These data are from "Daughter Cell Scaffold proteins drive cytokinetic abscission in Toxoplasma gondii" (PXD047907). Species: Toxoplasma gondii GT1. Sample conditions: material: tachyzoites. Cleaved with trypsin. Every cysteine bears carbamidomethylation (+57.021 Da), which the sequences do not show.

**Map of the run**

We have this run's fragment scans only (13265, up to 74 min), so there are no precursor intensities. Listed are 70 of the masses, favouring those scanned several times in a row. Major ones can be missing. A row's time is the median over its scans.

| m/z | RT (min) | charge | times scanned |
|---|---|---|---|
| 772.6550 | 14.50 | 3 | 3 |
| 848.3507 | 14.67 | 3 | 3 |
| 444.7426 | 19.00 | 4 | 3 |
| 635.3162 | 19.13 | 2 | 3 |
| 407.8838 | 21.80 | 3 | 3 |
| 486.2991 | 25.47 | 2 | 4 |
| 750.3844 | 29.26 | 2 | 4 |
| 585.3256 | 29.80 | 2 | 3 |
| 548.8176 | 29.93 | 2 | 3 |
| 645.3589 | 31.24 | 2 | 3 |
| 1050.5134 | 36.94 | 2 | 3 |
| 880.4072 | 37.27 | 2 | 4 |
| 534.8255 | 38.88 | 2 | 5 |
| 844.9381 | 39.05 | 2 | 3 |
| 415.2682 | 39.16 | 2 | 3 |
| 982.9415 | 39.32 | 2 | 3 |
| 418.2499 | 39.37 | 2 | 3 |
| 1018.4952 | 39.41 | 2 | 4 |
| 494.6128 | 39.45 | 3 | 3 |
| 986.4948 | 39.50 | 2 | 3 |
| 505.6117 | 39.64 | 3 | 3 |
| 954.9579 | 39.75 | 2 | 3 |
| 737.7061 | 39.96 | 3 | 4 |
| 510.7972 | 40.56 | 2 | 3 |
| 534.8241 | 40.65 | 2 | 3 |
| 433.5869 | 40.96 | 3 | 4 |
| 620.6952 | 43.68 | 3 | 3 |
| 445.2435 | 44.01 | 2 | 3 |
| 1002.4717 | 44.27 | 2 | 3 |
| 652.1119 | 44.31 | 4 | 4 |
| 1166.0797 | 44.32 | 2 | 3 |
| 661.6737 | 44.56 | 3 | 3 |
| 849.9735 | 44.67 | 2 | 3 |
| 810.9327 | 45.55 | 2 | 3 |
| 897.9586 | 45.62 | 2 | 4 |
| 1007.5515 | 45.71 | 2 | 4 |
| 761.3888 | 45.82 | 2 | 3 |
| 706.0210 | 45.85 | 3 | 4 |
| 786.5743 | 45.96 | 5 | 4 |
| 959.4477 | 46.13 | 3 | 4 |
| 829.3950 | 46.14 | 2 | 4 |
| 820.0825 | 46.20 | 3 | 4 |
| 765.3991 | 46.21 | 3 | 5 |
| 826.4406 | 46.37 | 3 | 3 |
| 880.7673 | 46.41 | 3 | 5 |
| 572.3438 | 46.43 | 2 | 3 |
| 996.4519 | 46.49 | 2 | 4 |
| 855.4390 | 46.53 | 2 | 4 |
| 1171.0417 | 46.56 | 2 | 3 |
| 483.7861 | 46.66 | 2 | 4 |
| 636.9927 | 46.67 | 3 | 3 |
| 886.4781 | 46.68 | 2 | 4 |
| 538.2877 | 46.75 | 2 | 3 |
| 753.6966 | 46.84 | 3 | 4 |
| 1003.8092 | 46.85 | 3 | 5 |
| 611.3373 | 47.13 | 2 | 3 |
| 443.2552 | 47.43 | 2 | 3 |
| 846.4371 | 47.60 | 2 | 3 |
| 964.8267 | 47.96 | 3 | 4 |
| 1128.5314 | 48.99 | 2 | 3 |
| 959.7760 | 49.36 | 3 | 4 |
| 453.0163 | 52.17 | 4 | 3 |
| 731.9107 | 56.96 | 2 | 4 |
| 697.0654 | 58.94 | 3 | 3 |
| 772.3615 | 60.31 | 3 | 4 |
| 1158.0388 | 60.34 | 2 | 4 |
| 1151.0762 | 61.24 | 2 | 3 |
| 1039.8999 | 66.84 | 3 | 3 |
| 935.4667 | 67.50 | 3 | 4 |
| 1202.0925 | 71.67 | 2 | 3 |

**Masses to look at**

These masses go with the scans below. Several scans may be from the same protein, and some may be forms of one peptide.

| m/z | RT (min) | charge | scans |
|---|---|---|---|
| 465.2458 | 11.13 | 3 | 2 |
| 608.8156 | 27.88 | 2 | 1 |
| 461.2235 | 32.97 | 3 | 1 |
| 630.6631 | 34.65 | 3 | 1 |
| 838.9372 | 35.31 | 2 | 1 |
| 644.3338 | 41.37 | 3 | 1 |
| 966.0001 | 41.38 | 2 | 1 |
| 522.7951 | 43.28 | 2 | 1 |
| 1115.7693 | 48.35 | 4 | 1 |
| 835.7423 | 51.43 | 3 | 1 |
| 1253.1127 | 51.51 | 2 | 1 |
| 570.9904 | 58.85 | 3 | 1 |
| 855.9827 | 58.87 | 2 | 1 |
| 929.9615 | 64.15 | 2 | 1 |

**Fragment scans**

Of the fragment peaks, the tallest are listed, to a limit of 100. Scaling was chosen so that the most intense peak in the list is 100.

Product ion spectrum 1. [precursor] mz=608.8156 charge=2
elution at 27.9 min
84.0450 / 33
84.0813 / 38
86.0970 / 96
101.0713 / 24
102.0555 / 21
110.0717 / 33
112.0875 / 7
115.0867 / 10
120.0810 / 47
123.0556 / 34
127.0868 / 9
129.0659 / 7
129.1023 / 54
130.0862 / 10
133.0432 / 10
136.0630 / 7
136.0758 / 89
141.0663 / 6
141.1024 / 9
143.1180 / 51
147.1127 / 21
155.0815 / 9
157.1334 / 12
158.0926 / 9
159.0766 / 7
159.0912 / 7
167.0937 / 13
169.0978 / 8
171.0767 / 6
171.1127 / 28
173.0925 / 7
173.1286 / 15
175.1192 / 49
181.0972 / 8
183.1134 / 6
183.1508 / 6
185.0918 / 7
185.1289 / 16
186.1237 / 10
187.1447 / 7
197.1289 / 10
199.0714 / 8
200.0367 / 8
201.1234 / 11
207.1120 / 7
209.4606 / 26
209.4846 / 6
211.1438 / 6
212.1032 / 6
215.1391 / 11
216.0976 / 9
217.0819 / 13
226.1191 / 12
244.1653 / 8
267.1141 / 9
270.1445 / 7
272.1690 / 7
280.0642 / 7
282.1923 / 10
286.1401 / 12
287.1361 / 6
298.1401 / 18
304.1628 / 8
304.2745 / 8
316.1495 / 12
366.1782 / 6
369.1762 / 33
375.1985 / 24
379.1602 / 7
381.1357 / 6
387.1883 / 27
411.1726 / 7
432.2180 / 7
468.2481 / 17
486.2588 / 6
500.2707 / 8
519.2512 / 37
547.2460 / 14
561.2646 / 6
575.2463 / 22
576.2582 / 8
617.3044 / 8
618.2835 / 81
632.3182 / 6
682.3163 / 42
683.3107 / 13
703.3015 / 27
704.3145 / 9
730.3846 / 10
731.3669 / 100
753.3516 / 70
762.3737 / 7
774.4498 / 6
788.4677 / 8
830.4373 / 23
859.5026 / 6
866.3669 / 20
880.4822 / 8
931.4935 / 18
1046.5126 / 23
Peaks accounted for: y1 +R (175.12), y2 +E (304.16), y3 +A (375.20), y5 +AN[+0.9840] (561.26), y6 +G (618.28), y7 +L (731.37), y8 +V (830.44), y9 +T (931.49), y10 +D (1046.51), b2 +AV (171.11), b3 +D (286.14), b4 +T (387.19), b5 +V (486.26), y1-NH3 (158.09), y2-NH3 (287.14), b4-H2O (369.18), b5-H2O (468.25), a2 (143.12), VDT-H2O internal (298.14), VDT internal (316.15), immonium E-H2O (84.05), immonium L/I (86.10), immonium E (102.06), immonium R-NH3 (112.09)
ID: AVDTVLGAN[+0.9840]AER (almost certain)
Protein: Thioredoxin (TGGT1_293870, A0A125YIY2)

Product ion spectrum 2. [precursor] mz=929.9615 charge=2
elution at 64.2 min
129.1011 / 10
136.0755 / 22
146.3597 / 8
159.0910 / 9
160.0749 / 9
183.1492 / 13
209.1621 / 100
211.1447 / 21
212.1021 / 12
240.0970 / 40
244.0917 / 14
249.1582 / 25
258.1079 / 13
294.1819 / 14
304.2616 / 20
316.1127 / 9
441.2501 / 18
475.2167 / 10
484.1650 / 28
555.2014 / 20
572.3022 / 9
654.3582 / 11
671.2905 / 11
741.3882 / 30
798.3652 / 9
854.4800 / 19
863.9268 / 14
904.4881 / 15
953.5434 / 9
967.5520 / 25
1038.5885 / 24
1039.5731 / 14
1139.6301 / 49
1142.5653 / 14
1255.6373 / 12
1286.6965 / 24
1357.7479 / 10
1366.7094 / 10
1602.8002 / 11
Peaks accounted for: y2 +FK (294.18), y3 +F (441.25), y5 +NV (654.36), y6 +S (741.39), y7 +L (854.48), y8 +L (967.55), y9 +A (1038.59), y10 +T (1139.63), y11 +F (1286.70), y12 +A (1357.75), b2 +EQ (258.11), y1-H2O (129.10), b2-H2O (240.10), b4-H2O (484.17), b5-H2O (555.20), EDA internal (316.11)
ID: EQEDAFTALLSNVFFK (almost certain)
Protein: tRNA (Uracil-5-)-methyltransferase (TGGT1_250750, S7V0K0)

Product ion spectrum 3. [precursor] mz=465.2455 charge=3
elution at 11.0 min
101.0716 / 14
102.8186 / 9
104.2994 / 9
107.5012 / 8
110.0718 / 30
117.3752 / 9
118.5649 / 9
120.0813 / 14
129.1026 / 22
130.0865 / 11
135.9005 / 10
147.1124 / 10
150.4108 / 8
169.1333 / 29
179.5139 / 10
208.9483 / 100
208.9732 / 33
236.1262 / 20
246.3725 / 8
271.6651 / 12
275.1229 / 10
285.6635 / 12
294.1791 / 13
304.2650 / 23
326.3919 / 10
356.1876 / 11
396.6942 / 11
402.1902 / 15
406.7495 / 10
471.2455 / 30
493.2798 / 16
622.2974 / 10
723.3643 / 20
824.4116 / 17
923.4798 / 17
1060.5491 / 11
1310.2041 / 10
Peaks accounted for: y1 +K (147.11), y2 +F (294.18), y4 +AQ (493.28), y6 +TE (723.36), y7 +T (824.41), y8 +V (923.48), y9 +H (1060.55), b4 (471.25), b4²⁺ (236.13), b5²⁺ +V (285.66), y1-H2O (129.10), y1-NH3 (130.09), a2 (169.13), HH internal (275.12), immonium Q (101.07), immonium H (110.07), immonium F (120.08)
ID: PVHHVTTEAQFK (almost certain)
Protein: Thioredoxin (TGGT1_293870, A0A125YIY2)

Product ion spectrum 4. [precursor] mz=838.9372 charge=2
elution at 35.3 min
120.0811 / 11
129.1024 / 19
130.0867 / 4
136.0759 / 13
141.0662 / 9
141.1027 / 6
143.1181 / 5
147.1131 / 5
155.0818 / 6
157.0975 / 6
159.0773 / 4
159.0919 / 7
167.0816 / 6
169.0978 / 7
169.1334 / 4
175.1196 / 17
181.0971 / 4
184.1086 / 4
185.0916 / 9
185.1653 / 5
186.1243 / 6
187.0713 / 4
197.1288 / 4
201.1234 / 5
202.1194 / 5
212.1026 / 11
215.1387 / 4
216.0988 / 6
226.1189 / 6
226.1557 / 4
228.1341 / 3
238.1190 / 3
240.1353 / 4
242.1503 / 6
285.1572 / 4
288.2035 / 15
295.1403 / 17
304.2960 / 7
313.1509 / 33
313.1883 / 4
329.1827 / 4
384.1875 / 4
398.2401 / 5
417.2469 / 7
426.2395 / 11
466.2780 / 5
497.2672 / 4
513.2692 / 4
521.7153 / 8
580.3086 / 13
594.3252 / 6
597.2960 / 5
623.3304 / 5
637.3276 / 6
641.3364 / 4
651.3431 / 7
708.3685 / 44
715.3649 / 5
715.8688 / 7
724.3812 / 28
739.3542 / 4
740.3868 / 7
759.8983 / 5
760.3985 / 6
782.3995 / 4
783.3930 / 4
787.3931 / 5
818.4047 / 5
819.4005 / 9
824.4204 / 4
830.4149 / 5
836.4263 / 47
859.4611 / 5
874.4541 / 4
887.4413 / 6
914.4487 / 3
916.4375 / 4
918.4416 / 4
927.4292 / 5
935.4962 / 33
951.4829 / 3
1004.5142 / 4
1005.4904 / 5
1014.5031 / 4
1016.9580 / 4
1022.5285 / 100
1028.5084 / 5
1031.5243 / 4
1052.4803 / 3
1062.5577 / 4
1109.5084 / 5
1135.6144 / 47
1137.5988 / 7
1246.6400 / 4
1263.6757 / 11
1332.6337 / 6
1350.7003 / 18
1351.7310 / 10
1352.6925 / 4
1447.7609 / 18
Peaks accounted for: y1 +R (175.12), y2 +L (288.20), y3 +E (417.25), y4 +Y (580.31), y5 +A (651.34), y6 +G (708.37), y7 +Q (836.43), y8 +V (935.50), y9 +S (1022.53), y10 +L (1135.61), y11 +Q (1263.68), y12 +S (1350.70), y13 +P (1447.76), y13²⁺ (724.38), y14²⁺ +A (759.90), b2 +GT (159.08), y7-NH3 (819.40), y9-H2O (1004.51), y9-NH3 (1005.49), y11-NH3 (1246.64), y11-H2O²⁺ (623.33), y13-NH3²⁺ (715.87), b2-H2O (141.07), b3-H2O (212.10), b7-H2O (637.33), b9-NH3 (824.42), b10-H2O (951.48), a3 (202.12), prec-NH3²⁺ (830.41), AP-CO internal (141.10), PS-CO internal (157.10), PS-H2O internal (167.08), AP internal (169.10), PS internal (185.09), LS internal (201.12), SQ internal (216.10), VQ internal (228.13), QL internal (242.15), VQG internal (285.16), PSQ-H2O internal (295.14), PSQ internal (313.15), SQL internal (329.18), APSQ internal (384.19), PSQLS internal (513.27), immonium Y (136.08), y14²⁺ isotope (760.40)
ID: GTAPSQLSVQGAYELR (almost certain)
Protein: Histidine acid phosphatase superfamily protein (TGGT1_308950, S7W0Z6)

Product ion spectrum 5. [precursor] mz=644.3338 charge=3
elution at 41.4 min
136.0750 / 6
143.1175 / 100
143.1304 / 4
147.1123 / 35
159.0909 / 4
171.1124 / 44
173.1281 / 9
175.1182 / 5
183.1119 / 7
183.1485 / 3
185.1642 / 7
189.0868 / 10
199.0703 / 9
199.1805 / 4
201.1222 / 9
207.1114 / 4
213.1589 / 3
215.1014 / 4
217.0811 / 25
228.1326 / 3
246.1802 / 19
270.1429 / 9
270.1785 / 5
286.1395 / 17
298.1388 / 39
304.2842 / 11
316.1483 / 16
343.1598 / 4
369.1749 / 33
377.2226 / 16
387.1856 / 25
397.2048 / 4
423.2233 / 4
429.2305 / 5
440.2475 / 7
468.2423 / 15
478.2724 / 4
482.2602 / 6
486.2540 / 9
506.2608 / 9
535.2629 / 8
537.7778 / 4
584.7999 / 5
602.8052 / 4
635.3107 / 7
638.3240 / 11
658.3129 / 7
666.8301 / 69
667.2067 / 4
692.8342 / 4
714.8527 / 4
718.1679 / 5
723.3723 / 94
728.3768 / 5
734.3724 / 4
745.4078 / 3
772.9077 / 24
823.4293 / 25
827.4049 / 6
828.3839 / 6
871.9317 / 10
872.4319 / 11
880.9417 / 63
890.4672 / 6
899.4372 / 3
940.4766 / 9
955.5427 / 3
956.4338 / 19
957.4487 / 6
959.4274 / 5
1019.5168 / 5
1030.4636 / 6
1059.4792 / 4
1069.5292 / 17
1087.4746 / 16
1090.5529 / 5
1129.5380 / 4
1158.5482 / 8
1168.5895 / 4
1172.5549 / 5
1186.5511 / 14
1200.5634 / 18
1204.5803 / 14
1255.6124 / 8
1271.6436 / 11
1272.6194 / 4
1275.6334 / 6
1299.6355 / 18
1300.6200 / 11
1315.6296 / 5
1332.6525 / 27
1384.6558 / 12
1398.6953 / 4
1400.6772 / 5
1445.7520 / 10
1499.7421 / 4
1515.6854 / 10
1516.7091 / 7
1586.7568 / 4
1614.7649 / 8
Relative to scan 1, this peptide measures about 714.36 Da heavier. Shared peaks include that scan's b2, b3, b4 and b5. Shifted by that mass: scan 1's y5 to 1275.63 (y11 here), y6 to 1332.65 (y12 here).
Peaks accounted for: y1 +K (147.11), y2 +V (246.18), y3 +M (377.22), y4 +E (506.26), y5 +E (635.31), y6 +V (734.37), y7 +R (890.47), y8 +E (1019.52), y9 +A (1090.55), y10²⁺ +N (602.81), y11 +A (1275.63), y11²⁺ (638.32), y12 +G (1332.65), y12²⁺ (666.83), y13²⁺ +L (723.37), y14²⁺ +V (772.91), y15²⁺ +T (823.43), y16²⁺ +D (880.94), b2 +AV (171.11), b3 +D (286.14), b4 +T (387.19), b5 +V (486.25), y12-NH3 (1315.63), y12-NH3²⁺ (658.31), y13-NH3²⁺ (714.85), y16-H2O²⁺ (871.93), y16-NH3²⁺ (872.43), b4-H2O (369.17), b5-H2O (468.24), a2 (143.12), TV-CO internal (173.13), TV-H2O internal (183.11), VL-CO internal (185.16), DT-CO internal (189.09), DT-H2O internal (199.07), TV internal (201.12), VL internal (213.16), VD internal (215.10), DT internal (217.08), VLG internal (270.18), VDT-H2O internal (298.14), VDT internal (316.15), DTVL internal (429.23)
ID: AVDTVLGANAERVEEMVK (almost certain)
Protein: Thioredoxin (TGGT1_293870, A0A125YIY2)

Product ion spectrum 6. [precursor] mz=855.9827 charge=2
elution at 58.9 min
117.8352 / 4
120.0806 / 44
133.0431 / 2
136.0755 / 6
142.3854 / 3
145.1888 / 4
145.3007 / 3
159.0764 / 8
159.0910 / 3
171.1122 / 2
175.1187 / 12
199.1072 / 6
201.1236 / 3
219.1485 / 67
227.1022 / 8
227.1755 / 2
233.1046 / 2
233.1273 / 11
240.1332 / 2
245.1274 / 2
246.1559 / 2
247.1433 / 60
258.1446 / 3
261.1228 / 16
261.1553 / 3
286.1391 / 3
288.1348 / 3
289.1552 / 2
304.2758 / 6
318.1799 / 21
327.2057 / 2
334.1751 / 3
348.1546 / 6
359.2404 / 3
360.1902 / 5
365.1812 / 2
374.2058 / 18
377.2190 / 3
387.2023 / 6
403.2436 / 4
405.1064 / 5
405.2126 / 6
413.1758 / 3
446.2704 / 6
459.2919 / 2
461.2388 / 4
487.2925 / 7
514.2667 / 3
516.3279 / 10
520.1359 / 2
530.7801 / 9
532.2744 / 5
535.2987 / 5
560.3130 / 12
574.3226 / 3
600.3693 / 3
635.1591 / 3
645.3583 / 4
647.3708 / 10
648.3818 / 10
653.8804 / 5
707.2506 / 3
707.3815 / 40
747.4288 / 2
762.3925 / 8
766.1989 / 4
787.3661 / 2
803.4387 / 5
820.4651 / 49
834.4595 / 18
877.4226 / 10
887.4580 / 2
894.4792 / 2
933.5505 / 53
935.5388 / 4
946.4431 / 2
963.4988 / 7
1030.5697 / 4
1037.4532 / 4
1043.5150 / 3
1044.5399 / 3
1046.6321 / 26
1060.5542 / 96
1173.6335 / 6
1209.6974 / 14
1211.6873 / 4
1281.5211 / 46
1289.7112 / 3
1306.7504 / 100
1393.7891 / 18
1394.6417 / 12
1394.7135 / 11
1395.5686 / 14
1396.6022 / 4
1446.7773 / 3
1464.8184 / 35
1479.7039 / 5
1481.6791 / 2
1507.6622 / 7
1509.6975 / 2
Peaks accounted for: y1 +R (175.12), y2 +A (246.16), y3 +L (359.24), y4 +S (446.27), y5 +N (560.31), y6 +F (707.38), y7 +L (820.47), y8 +L (933.55), y9 +L (1046.63), y10 +Y (1209.70), y11 +P (1306.75), y11²⁺ (653.88), y12 +S (1393.79), y13 +A (1464.82), b2 +FV (247.14), b3 +A (318.18), b4 +S (405.21), y7-NH3 (803.44), b4-H2O (387.20), a2 (219.15), a4 (377.22), AS internal (159.08), VA internal (171.11), SL internal (201.12), LL internal (227.18), PY-CO internal (233.13), VAS-H2O internal (240.13), VAS internal (258.14), PY internal (261.12), SPY internal (348.15), PYL internal (374.21), SPYL internal (461.24), PYLL internal (487.29), immonium F (120.08), immonium Y (136.08)
ID: FVASPYLLLFNSLAR (almost certain)
Protein: Histidine acid phosphatase superfamily protein (TGGT1_308950, S7W0Z6)

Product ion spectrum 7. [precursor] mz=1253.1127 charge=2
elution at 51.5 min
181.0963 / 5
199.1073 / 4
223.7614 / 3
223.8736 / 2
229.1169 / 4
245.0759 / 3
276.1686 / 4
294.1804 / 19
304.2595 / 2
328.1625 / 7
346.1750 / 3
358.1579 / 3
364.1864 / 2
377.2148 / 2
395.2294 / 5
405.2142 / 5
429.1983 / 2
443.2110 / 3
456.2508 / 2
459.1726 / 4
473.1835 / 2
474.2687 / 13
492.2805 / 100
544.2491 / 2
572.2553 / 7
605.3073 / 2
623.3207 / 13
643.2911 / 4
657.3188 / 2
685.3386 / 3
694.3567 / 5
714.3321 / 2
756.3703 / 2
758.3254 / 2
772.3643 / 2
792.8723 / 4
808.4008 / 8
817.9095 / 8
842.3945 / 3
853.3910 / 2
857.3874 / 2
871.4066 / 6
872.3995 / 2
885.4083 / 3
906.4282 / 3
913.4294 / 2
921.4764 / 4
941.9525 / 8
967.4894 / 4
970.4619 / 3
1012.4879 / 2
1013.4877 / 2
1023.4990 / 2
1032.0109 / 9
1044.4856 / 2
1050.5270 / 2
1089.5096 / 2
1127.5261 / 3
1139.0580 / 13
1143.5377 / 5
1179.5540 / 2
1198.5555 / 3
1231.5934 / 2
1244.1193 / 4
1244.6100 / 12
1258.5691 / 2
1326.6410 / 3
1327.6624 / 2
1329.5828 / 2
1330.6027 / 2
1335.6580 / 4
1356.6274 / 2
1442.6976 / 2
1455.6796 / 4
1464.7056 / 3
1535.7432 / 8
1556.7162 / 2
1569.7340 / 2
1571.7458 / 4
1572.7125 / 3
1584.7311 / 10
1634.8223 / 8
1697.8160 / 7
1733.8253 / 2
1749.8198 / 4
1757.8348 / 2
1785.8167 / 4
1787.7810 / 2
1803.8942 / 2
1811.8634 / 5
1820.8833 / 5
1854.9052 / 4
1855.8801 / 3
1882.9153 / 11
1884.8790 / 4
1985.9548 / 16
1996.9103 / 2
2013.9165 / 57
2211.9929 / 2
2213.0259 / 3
Peaks accounted for: y2 +FK (294.18), y3 +T (395.23), y4 +P (492.28), y5 +M (623.32), y6 +A (694.36), y7 +N (808.40), y8 +I (921.48), y9 +E (1050.53), y10 +E (1179.55), y11 +R (1335.66), y12 +E (1464.71), y13 +A (1535.74), y14 +V (1634.82), y14²⁺ (817.91), y15 +D (1749.82), y16 +A (1820.88), y17²⁺ +L (967.49), y18²⁺ +E (1032.01), y19²⁺ +D (1089.51), y20²⁺ +V (1139.06), b2 +ID (229.12), b4 +VD (443.21), b5 +E (572.26), b6 +L (685.34), b7 +A (756.37), b8 +D (871.41), b9 +V (970.46), b12 +AER (1326.64), b13 +E (1455.68), b14 +E (1584.73), b14²⁺ (792.87), b15 +I (1697.82), b16 +N (1811.86), b16²⁺ (906.43), b17 +A (1882.92), b17²⁺ (941.95), b18 +M (2013.92), y2-H2O (276.17), y3-H2O (377.21), y4-H2O (474.27), y5-H2O (605.31), b8-H2O (853.39), b10-H2O (1023.50), b18-NH3 (1996.91), a17 (1854.91), prec-H2O²⁺ (1244.12), prec-NH3²⁺ (1244.61), PT-H2O internal (181.10), PT internal (199.11), DE internal (245.08), PTF-H2O internal (328.16), PTF internal (346.18), DEL internal (358.16), DELA internal (429.20), DVDE internal (459.17)
ID: IDVDELADVAEREEINAMPTFK (almost certain)
Protein: Thioredoxin (TGGT1_293870, A0A125YIY2)

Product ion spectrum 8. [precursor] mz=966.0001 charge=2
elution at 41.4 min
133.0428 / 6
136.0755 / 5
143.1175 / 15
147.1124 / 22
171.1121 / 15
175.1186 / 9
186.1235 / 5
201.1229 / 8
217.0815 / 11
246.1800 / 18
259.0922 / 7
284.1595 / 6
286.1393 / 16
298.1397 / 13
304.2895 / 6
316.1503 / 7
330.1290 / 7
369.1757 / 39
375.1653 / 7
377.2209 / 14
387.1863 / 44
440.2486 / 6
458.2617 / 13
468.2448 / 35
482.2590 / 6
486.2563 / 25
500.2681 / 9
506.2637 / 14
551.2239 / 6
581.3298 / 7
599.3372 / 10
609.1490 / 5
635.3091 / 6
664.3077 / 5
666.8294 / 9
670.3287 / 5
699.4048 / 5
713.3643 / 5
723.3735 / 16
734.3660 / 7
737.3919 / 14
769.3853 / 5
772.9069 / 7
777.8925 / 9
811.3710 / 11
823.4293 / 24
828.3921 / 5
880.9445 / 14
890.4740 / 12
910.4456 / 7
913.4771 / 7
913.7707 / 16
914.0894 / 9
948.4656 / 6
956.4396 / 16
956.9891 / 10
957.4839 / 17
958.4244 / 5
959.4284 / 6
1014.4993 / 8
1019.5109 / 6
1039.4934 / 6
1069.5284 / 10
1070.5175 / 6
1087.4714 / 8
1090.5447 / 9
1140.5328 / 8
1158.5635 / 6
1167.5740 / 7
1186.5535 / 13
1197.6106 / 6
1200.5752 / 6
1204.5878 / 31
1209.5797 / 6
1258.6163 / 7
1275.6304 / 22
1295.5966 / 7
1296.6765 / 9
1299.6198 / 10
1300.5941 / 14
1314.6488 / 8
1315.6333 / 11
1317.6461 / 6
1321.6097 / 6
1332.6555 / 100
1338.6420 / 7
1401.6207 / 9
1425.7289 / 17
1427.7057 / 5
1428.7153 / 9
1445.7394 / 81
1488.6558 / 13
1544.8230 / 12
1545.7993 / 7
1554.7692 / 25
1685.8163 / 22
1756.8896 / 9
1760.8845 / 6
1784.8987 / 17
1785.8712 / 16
The same neutral mass as scan 5, in a different charge state and at about the same time. The peaks in common include that scan's y9, y11, y12, y12²⁺, y13²⁺, y14²⁺, y15²⁺ and y16²⁺.
Peaks accounted for: y1 +K (147.11), y2 +V (246.18), y3 +M (377.22), y4 +E (506.26), y5 +E (635.31), y6 +V (734.37), y7 +R (890.47), y8 +E (1019.51), y9 +A (1090.54), y10 +N (1204.59), y11 +A (1275.63), y12 +G (1332.66), y12²⁺ (666.83), y13 +L (1445.74), y13²⁺ (723.37), y14 +V (1544.82), y14²⁺ (772.91), y15²⁺ +T (823.43), y16 +D (1760.88), y16²⁺ (880.94), b2 +AV (171.11), b3 +D (286.14), b4 +T (387.19), b5 +V (486.26), b6 +L (599.34), b12 (1197.61), b13 +V (1296.68), b14 +E (1425.73), b14²⁺ (713.36), b15 +E (1554.77), b15²⁺ (777.89), b16 +M (1685.82), b17 +V (1784.90), y11-NH3 (1258.62), y12-H2O (1314.65), y12-NH3 (1315.63), y13-NH3 (1428.72), b4-H2O (369.18), b5-H2O (468.24), b6-H2O (581.33), b15-NH3²⁺ (769.39), a2 (143.12), a5 (458.26), a17 (1756.89), prec-H2O²⁺ (956.99), prec-NH3²⁺ (957.48), TV internal (201.12), DT internal (217.08), EE internal (259.09), VDT-H2O internal (298.14), VDT internal (316.15)
ID: AVDTVLGANAERVEEMVK (almost certain)
Protein: Thioredoxin (TGGT1_293870, A0A125YIY2)

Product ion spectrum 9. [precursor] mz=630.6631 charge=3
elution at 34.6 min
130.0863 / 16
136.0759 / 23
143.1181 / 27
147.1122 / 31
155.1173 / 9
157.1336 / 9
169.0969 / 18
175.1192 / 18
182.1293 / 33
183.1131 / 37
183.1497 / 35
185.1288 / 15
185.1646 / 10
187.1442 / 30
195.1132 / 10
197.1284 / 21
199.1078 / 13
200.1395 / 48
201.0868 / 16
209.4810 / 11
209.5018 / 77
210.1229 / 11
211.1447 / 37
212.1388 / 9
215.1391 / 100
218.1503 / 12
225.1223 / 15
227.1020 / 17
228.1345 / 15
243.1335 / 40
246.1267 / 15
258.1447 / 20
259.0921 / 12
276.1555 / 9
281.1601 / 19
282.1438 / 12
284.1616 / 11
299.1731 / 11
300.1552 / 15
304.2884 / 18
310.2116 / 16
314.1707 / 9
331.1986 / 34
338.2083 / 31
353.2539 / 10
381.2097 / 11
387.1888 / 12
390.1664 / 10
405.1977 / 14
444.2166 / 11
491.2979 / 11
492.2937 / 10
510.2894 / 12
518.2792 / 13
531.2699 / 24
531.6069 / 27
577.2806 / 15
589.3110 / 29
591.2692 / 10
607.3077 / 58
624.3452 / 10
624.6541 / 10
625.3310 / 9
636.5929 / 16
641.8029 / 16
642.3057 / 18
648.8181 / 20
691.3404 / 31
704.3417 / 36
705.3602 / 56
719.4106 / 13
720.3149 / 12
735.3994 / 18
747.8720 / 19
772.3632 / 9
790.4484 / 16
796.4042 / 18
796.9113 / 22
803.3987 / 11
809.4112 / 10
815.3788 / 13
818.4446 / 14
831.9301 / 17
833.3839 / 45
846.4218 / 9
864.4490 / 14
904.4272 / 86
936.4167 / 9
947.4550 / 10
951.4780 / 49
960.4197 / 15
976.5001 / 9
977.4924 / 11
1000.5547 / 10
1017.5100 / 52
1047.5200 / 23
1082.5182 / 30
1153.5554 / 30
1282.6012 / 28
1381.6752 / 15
Peaks accounted for: y1 +K (147.11), y2 +A (218.15), y3 +Y (381.21), y5 +PE (607.31), y6 +K (735.40), y7 +E (864.45), y8 +S (951.48), y9 +M (1082.52), y10 +A (1153.56), y10²⁺ (577.28), y11 +E (1282.60), y11²⁺ (641.80), y12 +V (1381.68), y12²⁺ (691.34), y13²⁺ +L (747.87), y14²⁺ +P (796.40), y14³⁺ (531.27), y15²⁺ +A (831.93), b2 +QV (228.13), b3 +A (299.17), y1-NH3 (130.09), y7-H2O (846.42), b2-H2O (210.12), b3-H2O (281.16), b3-NH3 (282.14), b5-H2O (491.30), b7-H2O (719.41), b8-H2O (790.45), a2 (200.14), prec-H2O³⁺ (624.65), VEA internal (300.16), PLV internal (310.21), PEY internal (390.17), PLVEA internal (510.29), immonium Y (136.08), y14³⁺ isotope (531.61), y11²⁺ isotope (642.31), y14²⁺ isotope (796.91)
ID: QVAPLVEAMSEKPEYAK (almost certain)
Protein: Thioredoxin (TGGT1_293870, A0A125YIY2)

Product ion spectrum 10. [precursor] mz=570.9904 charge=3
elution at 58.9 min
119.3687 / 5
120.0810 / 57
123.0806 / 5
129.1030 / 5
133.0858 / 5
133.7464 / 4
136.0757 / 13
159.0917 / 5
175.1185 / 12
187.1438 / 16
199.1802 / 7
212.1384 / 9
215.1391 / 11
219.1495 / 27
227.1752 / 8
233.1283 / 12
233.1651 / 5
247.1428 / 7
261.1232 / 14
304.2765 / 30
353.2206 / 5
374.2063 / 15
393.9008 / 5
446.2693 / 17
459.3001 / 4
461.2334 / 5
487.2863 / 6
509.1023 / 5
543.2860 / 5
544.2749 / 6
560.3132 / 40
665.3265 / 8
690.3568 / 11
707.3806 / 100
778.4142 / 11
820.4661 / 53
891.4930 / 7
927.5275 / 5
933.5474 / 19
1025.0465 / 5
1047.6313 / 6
The same neutral mass as scan 6, in a different charge state and at about the same time. Recurring here: that scan's b2, y1, y4, y5, y6, y7 and y8.
Peaks accounted for: y1 +R (175.12), y4 +SLA (446.27), y5 +N (560.31), y6 +F (707.38), y7 +L (820.47), y8 +L (933.55), b2 +FV (247.14), b6 (665.33), b7 +L (778.41), b8 +L (891.49), y5-NH3 (543.29), y6-NH3 (690.36), a2 (219.15), LL-CO internal (199.18), LL internal (227.18), PY-CO internal (233.13), PY internal (261.12), PYL internal (374.21), PYLL internal (487.29), immonium F (120.08), immonium Y (136.08)
ID: FVASPYLLLFNSLAR (almost certain)
Protein: Histidine acid phosphatase superfamily protein (TGGT1_308950, S7W0Z6)

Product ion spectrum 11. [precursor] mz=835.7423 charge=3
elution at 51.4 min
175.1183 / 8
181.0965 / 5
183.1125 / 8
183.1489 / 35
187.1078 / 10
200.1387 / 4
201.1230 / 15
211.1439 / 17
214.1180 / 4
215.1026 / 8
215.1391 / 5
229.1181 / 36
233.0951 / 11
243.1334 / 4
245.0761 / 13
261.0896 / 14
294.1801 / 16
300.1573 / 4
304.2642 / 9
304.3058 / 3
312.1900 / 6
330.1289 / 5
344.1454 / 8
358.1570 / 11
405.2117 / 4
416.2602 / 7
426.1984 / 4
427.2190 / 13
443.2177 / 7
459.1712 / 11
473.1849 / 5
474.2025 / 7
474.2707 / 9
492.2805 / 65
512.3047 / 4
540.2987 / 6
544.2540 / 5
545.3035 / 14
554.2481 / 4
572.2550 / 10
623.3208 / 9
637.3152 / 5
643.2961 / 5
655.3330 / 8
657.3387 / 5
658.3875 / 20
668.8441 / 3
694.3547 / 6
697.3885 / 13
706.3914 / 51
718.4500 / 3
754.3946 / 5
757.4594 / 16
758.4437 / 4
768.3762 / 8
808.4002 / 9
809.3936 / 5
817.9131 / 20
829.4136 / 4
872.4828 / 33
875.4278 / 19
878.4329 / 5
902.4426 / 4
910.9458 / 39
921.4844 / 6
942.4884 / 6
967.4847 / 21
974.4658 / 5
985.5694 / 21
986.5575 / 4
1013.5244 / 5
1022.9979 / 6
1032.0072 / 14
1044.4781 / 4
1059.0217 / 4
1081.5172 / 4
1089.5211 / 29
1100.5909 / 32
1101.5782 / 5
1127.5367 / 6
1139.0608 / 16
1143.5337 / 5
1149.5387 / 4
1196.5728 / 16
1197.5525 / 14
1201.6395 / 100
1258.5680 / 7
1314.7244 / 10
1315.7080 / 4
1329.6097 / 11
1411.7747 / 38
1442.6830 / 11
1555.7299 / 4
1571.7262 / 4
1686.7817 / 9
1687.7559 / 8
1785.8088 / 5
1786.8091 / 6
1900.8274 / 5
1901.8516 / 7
Same neutral mass as scan 7, in a different charge state and at about the same time. The peaks in common include that scan's y6, y7, y8, y14²⁺, y17²⁺, y18²⁺, y19²⁺ and y20²⁺.
Peaks accounted for: y2 +FK (294.18), y4 +PT (492.28), y5 +M (623.32), y6 +A (694.35), y7 +N (808.40), y8 +I (921.48), y13²⁺ (768.38), y14²⁺ +V (817.91), y15²⁺ +D (875.43), y16²⁺ +A (910.95), y17²⁺ +L (967.48), y18²⁺ +E (1032.01), y19²⁺ +D (1089.52), y20²⁺ +V (1139.06), y21²⁺ +D (1196.57), b2 +ID (229.12), b4 +VD (443.22), b5 +E (572.26), y4-H2O (474.27), y14-NH3²⁺ (809.39), y18-H2O²⁺ (1023.00), b5-H2O (554.25), a2 (201.12), LAD internal (300.16), DVD internal (330.13), VDE internal (344.15), DVDE internal (459.17)
ID: IDVDELADVAEREEINAMPTFK (almost certain)
Protein: Thioredoxin (TGGT1_293870, A0A125YIY2)

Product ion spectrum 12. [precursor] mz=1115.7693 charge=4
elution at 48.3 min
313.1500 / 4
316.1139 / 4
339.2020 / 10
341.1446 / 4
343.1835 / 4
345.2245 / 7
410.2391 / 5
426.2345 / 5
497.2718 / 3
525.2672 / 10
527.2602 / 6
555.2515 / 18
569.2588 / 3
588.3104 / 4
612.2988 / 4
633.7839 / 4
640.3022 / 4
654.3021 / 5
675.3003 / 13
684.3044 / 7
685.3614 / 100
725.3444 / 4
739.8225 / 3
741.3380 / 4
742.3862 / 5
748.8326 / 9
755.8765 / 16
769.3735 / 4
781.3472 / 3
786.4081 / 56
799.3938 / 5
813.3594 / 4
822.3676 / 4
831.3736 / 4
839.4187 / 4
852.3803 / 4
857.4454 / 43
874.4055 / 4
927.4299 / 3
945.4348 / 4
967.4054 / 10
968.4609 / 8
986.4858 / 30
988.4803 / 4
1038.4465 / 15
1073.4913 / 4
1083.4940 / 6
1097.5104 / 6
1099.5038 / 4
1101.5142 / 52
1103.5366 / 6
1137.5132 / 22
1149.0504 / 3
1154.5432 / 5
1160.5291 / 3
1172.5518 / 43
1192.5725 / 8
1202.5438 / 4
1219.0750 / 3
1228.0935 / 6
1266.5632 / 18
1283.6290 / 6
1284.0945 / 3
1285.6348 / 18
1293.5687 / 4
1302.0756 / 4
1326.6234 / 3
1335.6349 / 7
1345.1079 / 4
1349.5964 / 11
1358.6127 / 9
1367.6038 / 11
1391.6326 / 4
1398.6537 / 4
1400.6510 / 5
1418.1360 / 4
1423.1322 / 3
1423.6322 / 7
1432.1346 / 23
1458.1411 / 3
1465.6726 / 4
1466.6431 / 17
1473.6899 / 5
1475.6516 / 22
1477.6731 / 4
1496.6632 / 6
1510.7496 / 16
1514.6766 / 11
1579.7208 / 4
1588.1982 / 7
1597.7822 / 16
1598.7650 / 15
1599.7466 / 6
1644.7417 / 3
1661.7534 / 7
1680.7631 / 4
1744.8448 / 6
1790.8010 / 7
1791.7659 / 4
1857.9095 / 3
Peaks accounted for: nothing assigned
ID: no reliable match

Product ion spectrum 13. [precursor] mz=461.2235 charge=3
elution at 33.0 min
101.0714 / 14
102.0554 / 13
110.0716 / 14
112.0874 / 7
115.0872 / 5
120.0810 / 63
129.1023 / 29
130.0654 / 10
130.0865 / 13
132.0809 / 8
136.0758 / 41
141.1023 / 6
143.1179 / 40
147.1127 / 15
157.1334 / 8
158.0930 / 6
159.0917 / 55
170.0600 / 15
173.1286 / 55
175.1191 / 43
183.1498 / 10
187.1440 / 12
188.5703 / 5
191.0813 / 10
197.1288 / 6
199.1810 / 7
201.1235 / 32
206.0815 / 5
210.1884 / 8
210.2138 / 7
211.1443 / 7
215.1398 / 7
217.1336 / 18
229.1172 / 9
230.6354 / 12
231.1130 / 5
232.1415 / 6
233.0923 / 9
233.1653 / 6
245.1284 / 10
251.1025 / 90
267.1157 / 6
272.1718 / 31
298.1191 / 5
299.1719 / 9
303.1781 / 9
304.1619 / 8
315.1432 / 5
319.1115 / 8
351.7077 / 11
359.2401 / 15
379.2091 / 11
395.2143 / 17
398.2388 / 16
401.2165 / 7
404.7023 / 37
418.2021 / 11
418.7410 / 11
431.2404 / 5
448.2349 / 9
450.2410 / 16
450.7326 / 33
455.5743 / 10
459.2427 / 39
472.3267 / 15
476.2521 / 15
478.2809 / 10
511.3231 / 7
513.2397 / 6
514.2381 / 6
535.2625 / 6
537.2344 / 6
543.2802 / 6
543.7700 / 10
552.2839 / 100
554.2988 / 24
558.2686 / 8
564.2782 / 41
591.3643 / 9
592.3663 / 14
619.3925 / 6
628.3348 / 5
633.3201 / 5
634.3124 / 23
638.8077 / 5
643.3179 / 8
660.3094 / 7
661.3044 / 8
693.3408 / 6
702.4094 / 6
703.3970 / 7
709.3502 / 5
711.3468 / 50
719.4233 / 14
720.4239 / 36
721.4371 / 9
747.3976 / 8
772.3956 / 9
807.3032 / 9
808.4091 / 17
Peaks accounted for: y1 +R (175.12), y2 +E (304.16), y3²⁺ +R (230.64), y6²⁺ +TLD (395.21), y7²⁺ +Q (459.24), y8²⁺ +W (552.28), y1-NH3 (158.09), y4-NH3 (558.27), y6-NH3 (772.40), y7-H2O²⁺ (450.24), y7-NH3²⁺ (450.73), y8-H2O²⁺ (543.28), y8-NH3²⁺ (543.77), a2 (251.10), immonium Q (101.07), immonium E (102.06), immonium R-NH3 (112.09), immonium Y (136.08), immonium W (159.09)
ID: DYWQTLDRER (almost certain)
Protein: MSP (Major sperm protein) domain-containing protein (TGGT1_318160, S7UKE9)
Further peaks fit a co-eluting peptide: TVQLVGFR/2 at m/z 460.27, with b2 (201.12), y3 (379.21), y4 (478.28), y5 (591.36), y6 (719.42)

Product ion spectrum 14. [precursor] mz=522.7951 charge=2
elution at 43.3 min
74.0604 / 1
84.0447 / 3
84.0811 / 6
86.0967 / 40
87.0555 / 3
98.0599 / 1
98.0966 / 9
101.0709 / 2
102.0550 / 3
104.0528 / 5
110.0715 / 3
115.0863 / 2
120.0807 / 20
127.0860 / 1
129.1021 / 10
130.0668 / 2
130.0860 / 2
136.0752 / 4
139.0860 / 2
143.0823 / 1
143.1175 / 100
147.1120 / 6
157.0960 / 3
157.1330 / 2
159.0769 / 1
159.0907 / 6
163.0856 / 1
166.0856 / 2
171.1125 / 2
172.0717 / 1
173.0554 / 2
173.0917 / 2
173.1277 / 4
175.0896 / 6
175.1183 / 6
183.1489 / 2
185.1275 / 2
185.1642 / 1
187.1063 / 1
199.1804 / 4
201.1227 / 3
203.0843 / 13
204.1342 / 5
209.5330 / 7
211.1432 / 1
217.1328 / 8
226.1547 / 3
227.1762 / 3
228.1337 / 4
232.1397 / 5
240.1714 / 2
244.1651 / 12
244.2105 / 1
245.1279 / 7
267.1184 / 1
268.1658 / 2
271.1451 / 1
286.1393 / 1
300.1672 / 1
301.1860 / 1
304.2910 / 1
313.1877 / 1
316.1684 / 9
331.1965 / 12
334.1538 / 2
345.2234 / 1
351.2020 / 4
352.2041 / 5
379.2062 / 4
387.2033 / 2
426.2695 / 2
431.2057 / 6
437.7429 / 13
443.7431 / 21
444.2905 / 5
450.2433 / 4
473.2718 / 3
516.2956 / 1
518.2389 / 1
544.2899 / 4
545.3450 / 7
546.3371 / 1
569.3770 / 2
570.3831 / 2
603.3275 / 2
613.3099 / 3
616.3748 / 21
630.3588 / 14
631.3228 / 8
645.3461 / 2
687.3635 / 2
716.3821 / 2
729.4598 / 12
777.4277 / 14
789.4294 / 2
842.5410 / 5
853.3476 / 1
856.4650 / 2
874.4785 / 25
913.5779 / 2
Peaks accounted for: nothing assigned
ID: unassigned

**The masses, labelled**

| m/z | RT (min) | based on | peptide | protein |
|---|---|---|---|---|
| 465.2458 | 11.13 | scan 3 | PVHHVTTEAQFK | Thioredoxin (A0A125YIY2) |
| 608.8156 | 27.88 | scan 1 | AVDTVLGAN[+0.9840]AER | Thioredoxin (A0A125YIY2) |
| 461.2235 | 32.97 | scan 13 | DYWQTLDRER | MSP (Major sperm protein) domain-containing protein (S7UKE9) |
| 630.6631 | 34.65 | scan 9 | QVAPLVEAMSEKPEYAK | Thioredoxin (A0A125YIY2) |
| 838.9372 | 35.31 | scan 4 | GTAPSQLSVQGAYELR | Histidine acid phosphatase superfamily protein (S7W0Z6) |
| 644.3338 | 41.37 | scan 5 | AVDTVLGANAERVEEMVK | Thioredoxin (A0A125YIY2) |
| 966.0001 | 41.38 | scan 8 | AVDTVLGANAERVEEMVK | Thioredoxin (A0A125YIY2) |
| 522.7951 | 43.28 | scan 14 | unlabelled | - |
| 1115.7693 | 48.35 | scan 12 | unlabelled | - |
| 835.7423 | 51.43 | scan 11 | IDVDELADVAEREEINAMPTFK | Thioredoxin (A0A125YIY2) |
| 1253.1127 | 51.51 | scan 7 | IDVDELADVAEREEINAMPTFK | Thioredoxin (A0A125YIY2) |
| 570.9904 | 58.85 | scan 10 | FVASPYLLLFNSLAR | Histidine acid phosphatase superfamily protein (S7W0Z6) |
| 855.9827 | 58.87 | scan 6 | FVASPYLLLFNSLAR | Histidine acid phosphatase superfamily protein (S7W0Z6) |
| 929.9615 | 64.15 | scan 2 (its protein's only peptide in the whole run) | EQEDAFTALLSNVFFK | tRNA (Uracil-5-)-methyltransferase (S7V0K0) (rests on one peptide) |

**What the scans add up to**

- Scans 1, 3, 5, 7, 8, 9 and 11: 5 peptides of Thioredoxin (TGGT1_293870, A0A125YIY2). These scans cover residues 2-13, 36-52, 58-79 and 86-103 of its 106 residues.
- Scans 4, 6 and 10: 2 peptides of Histidine acid phosphatase superfamily protein (TGGT1_308950, S7W0Z6). These scans cover residues 100-115 and 405-419 of its 598 residues.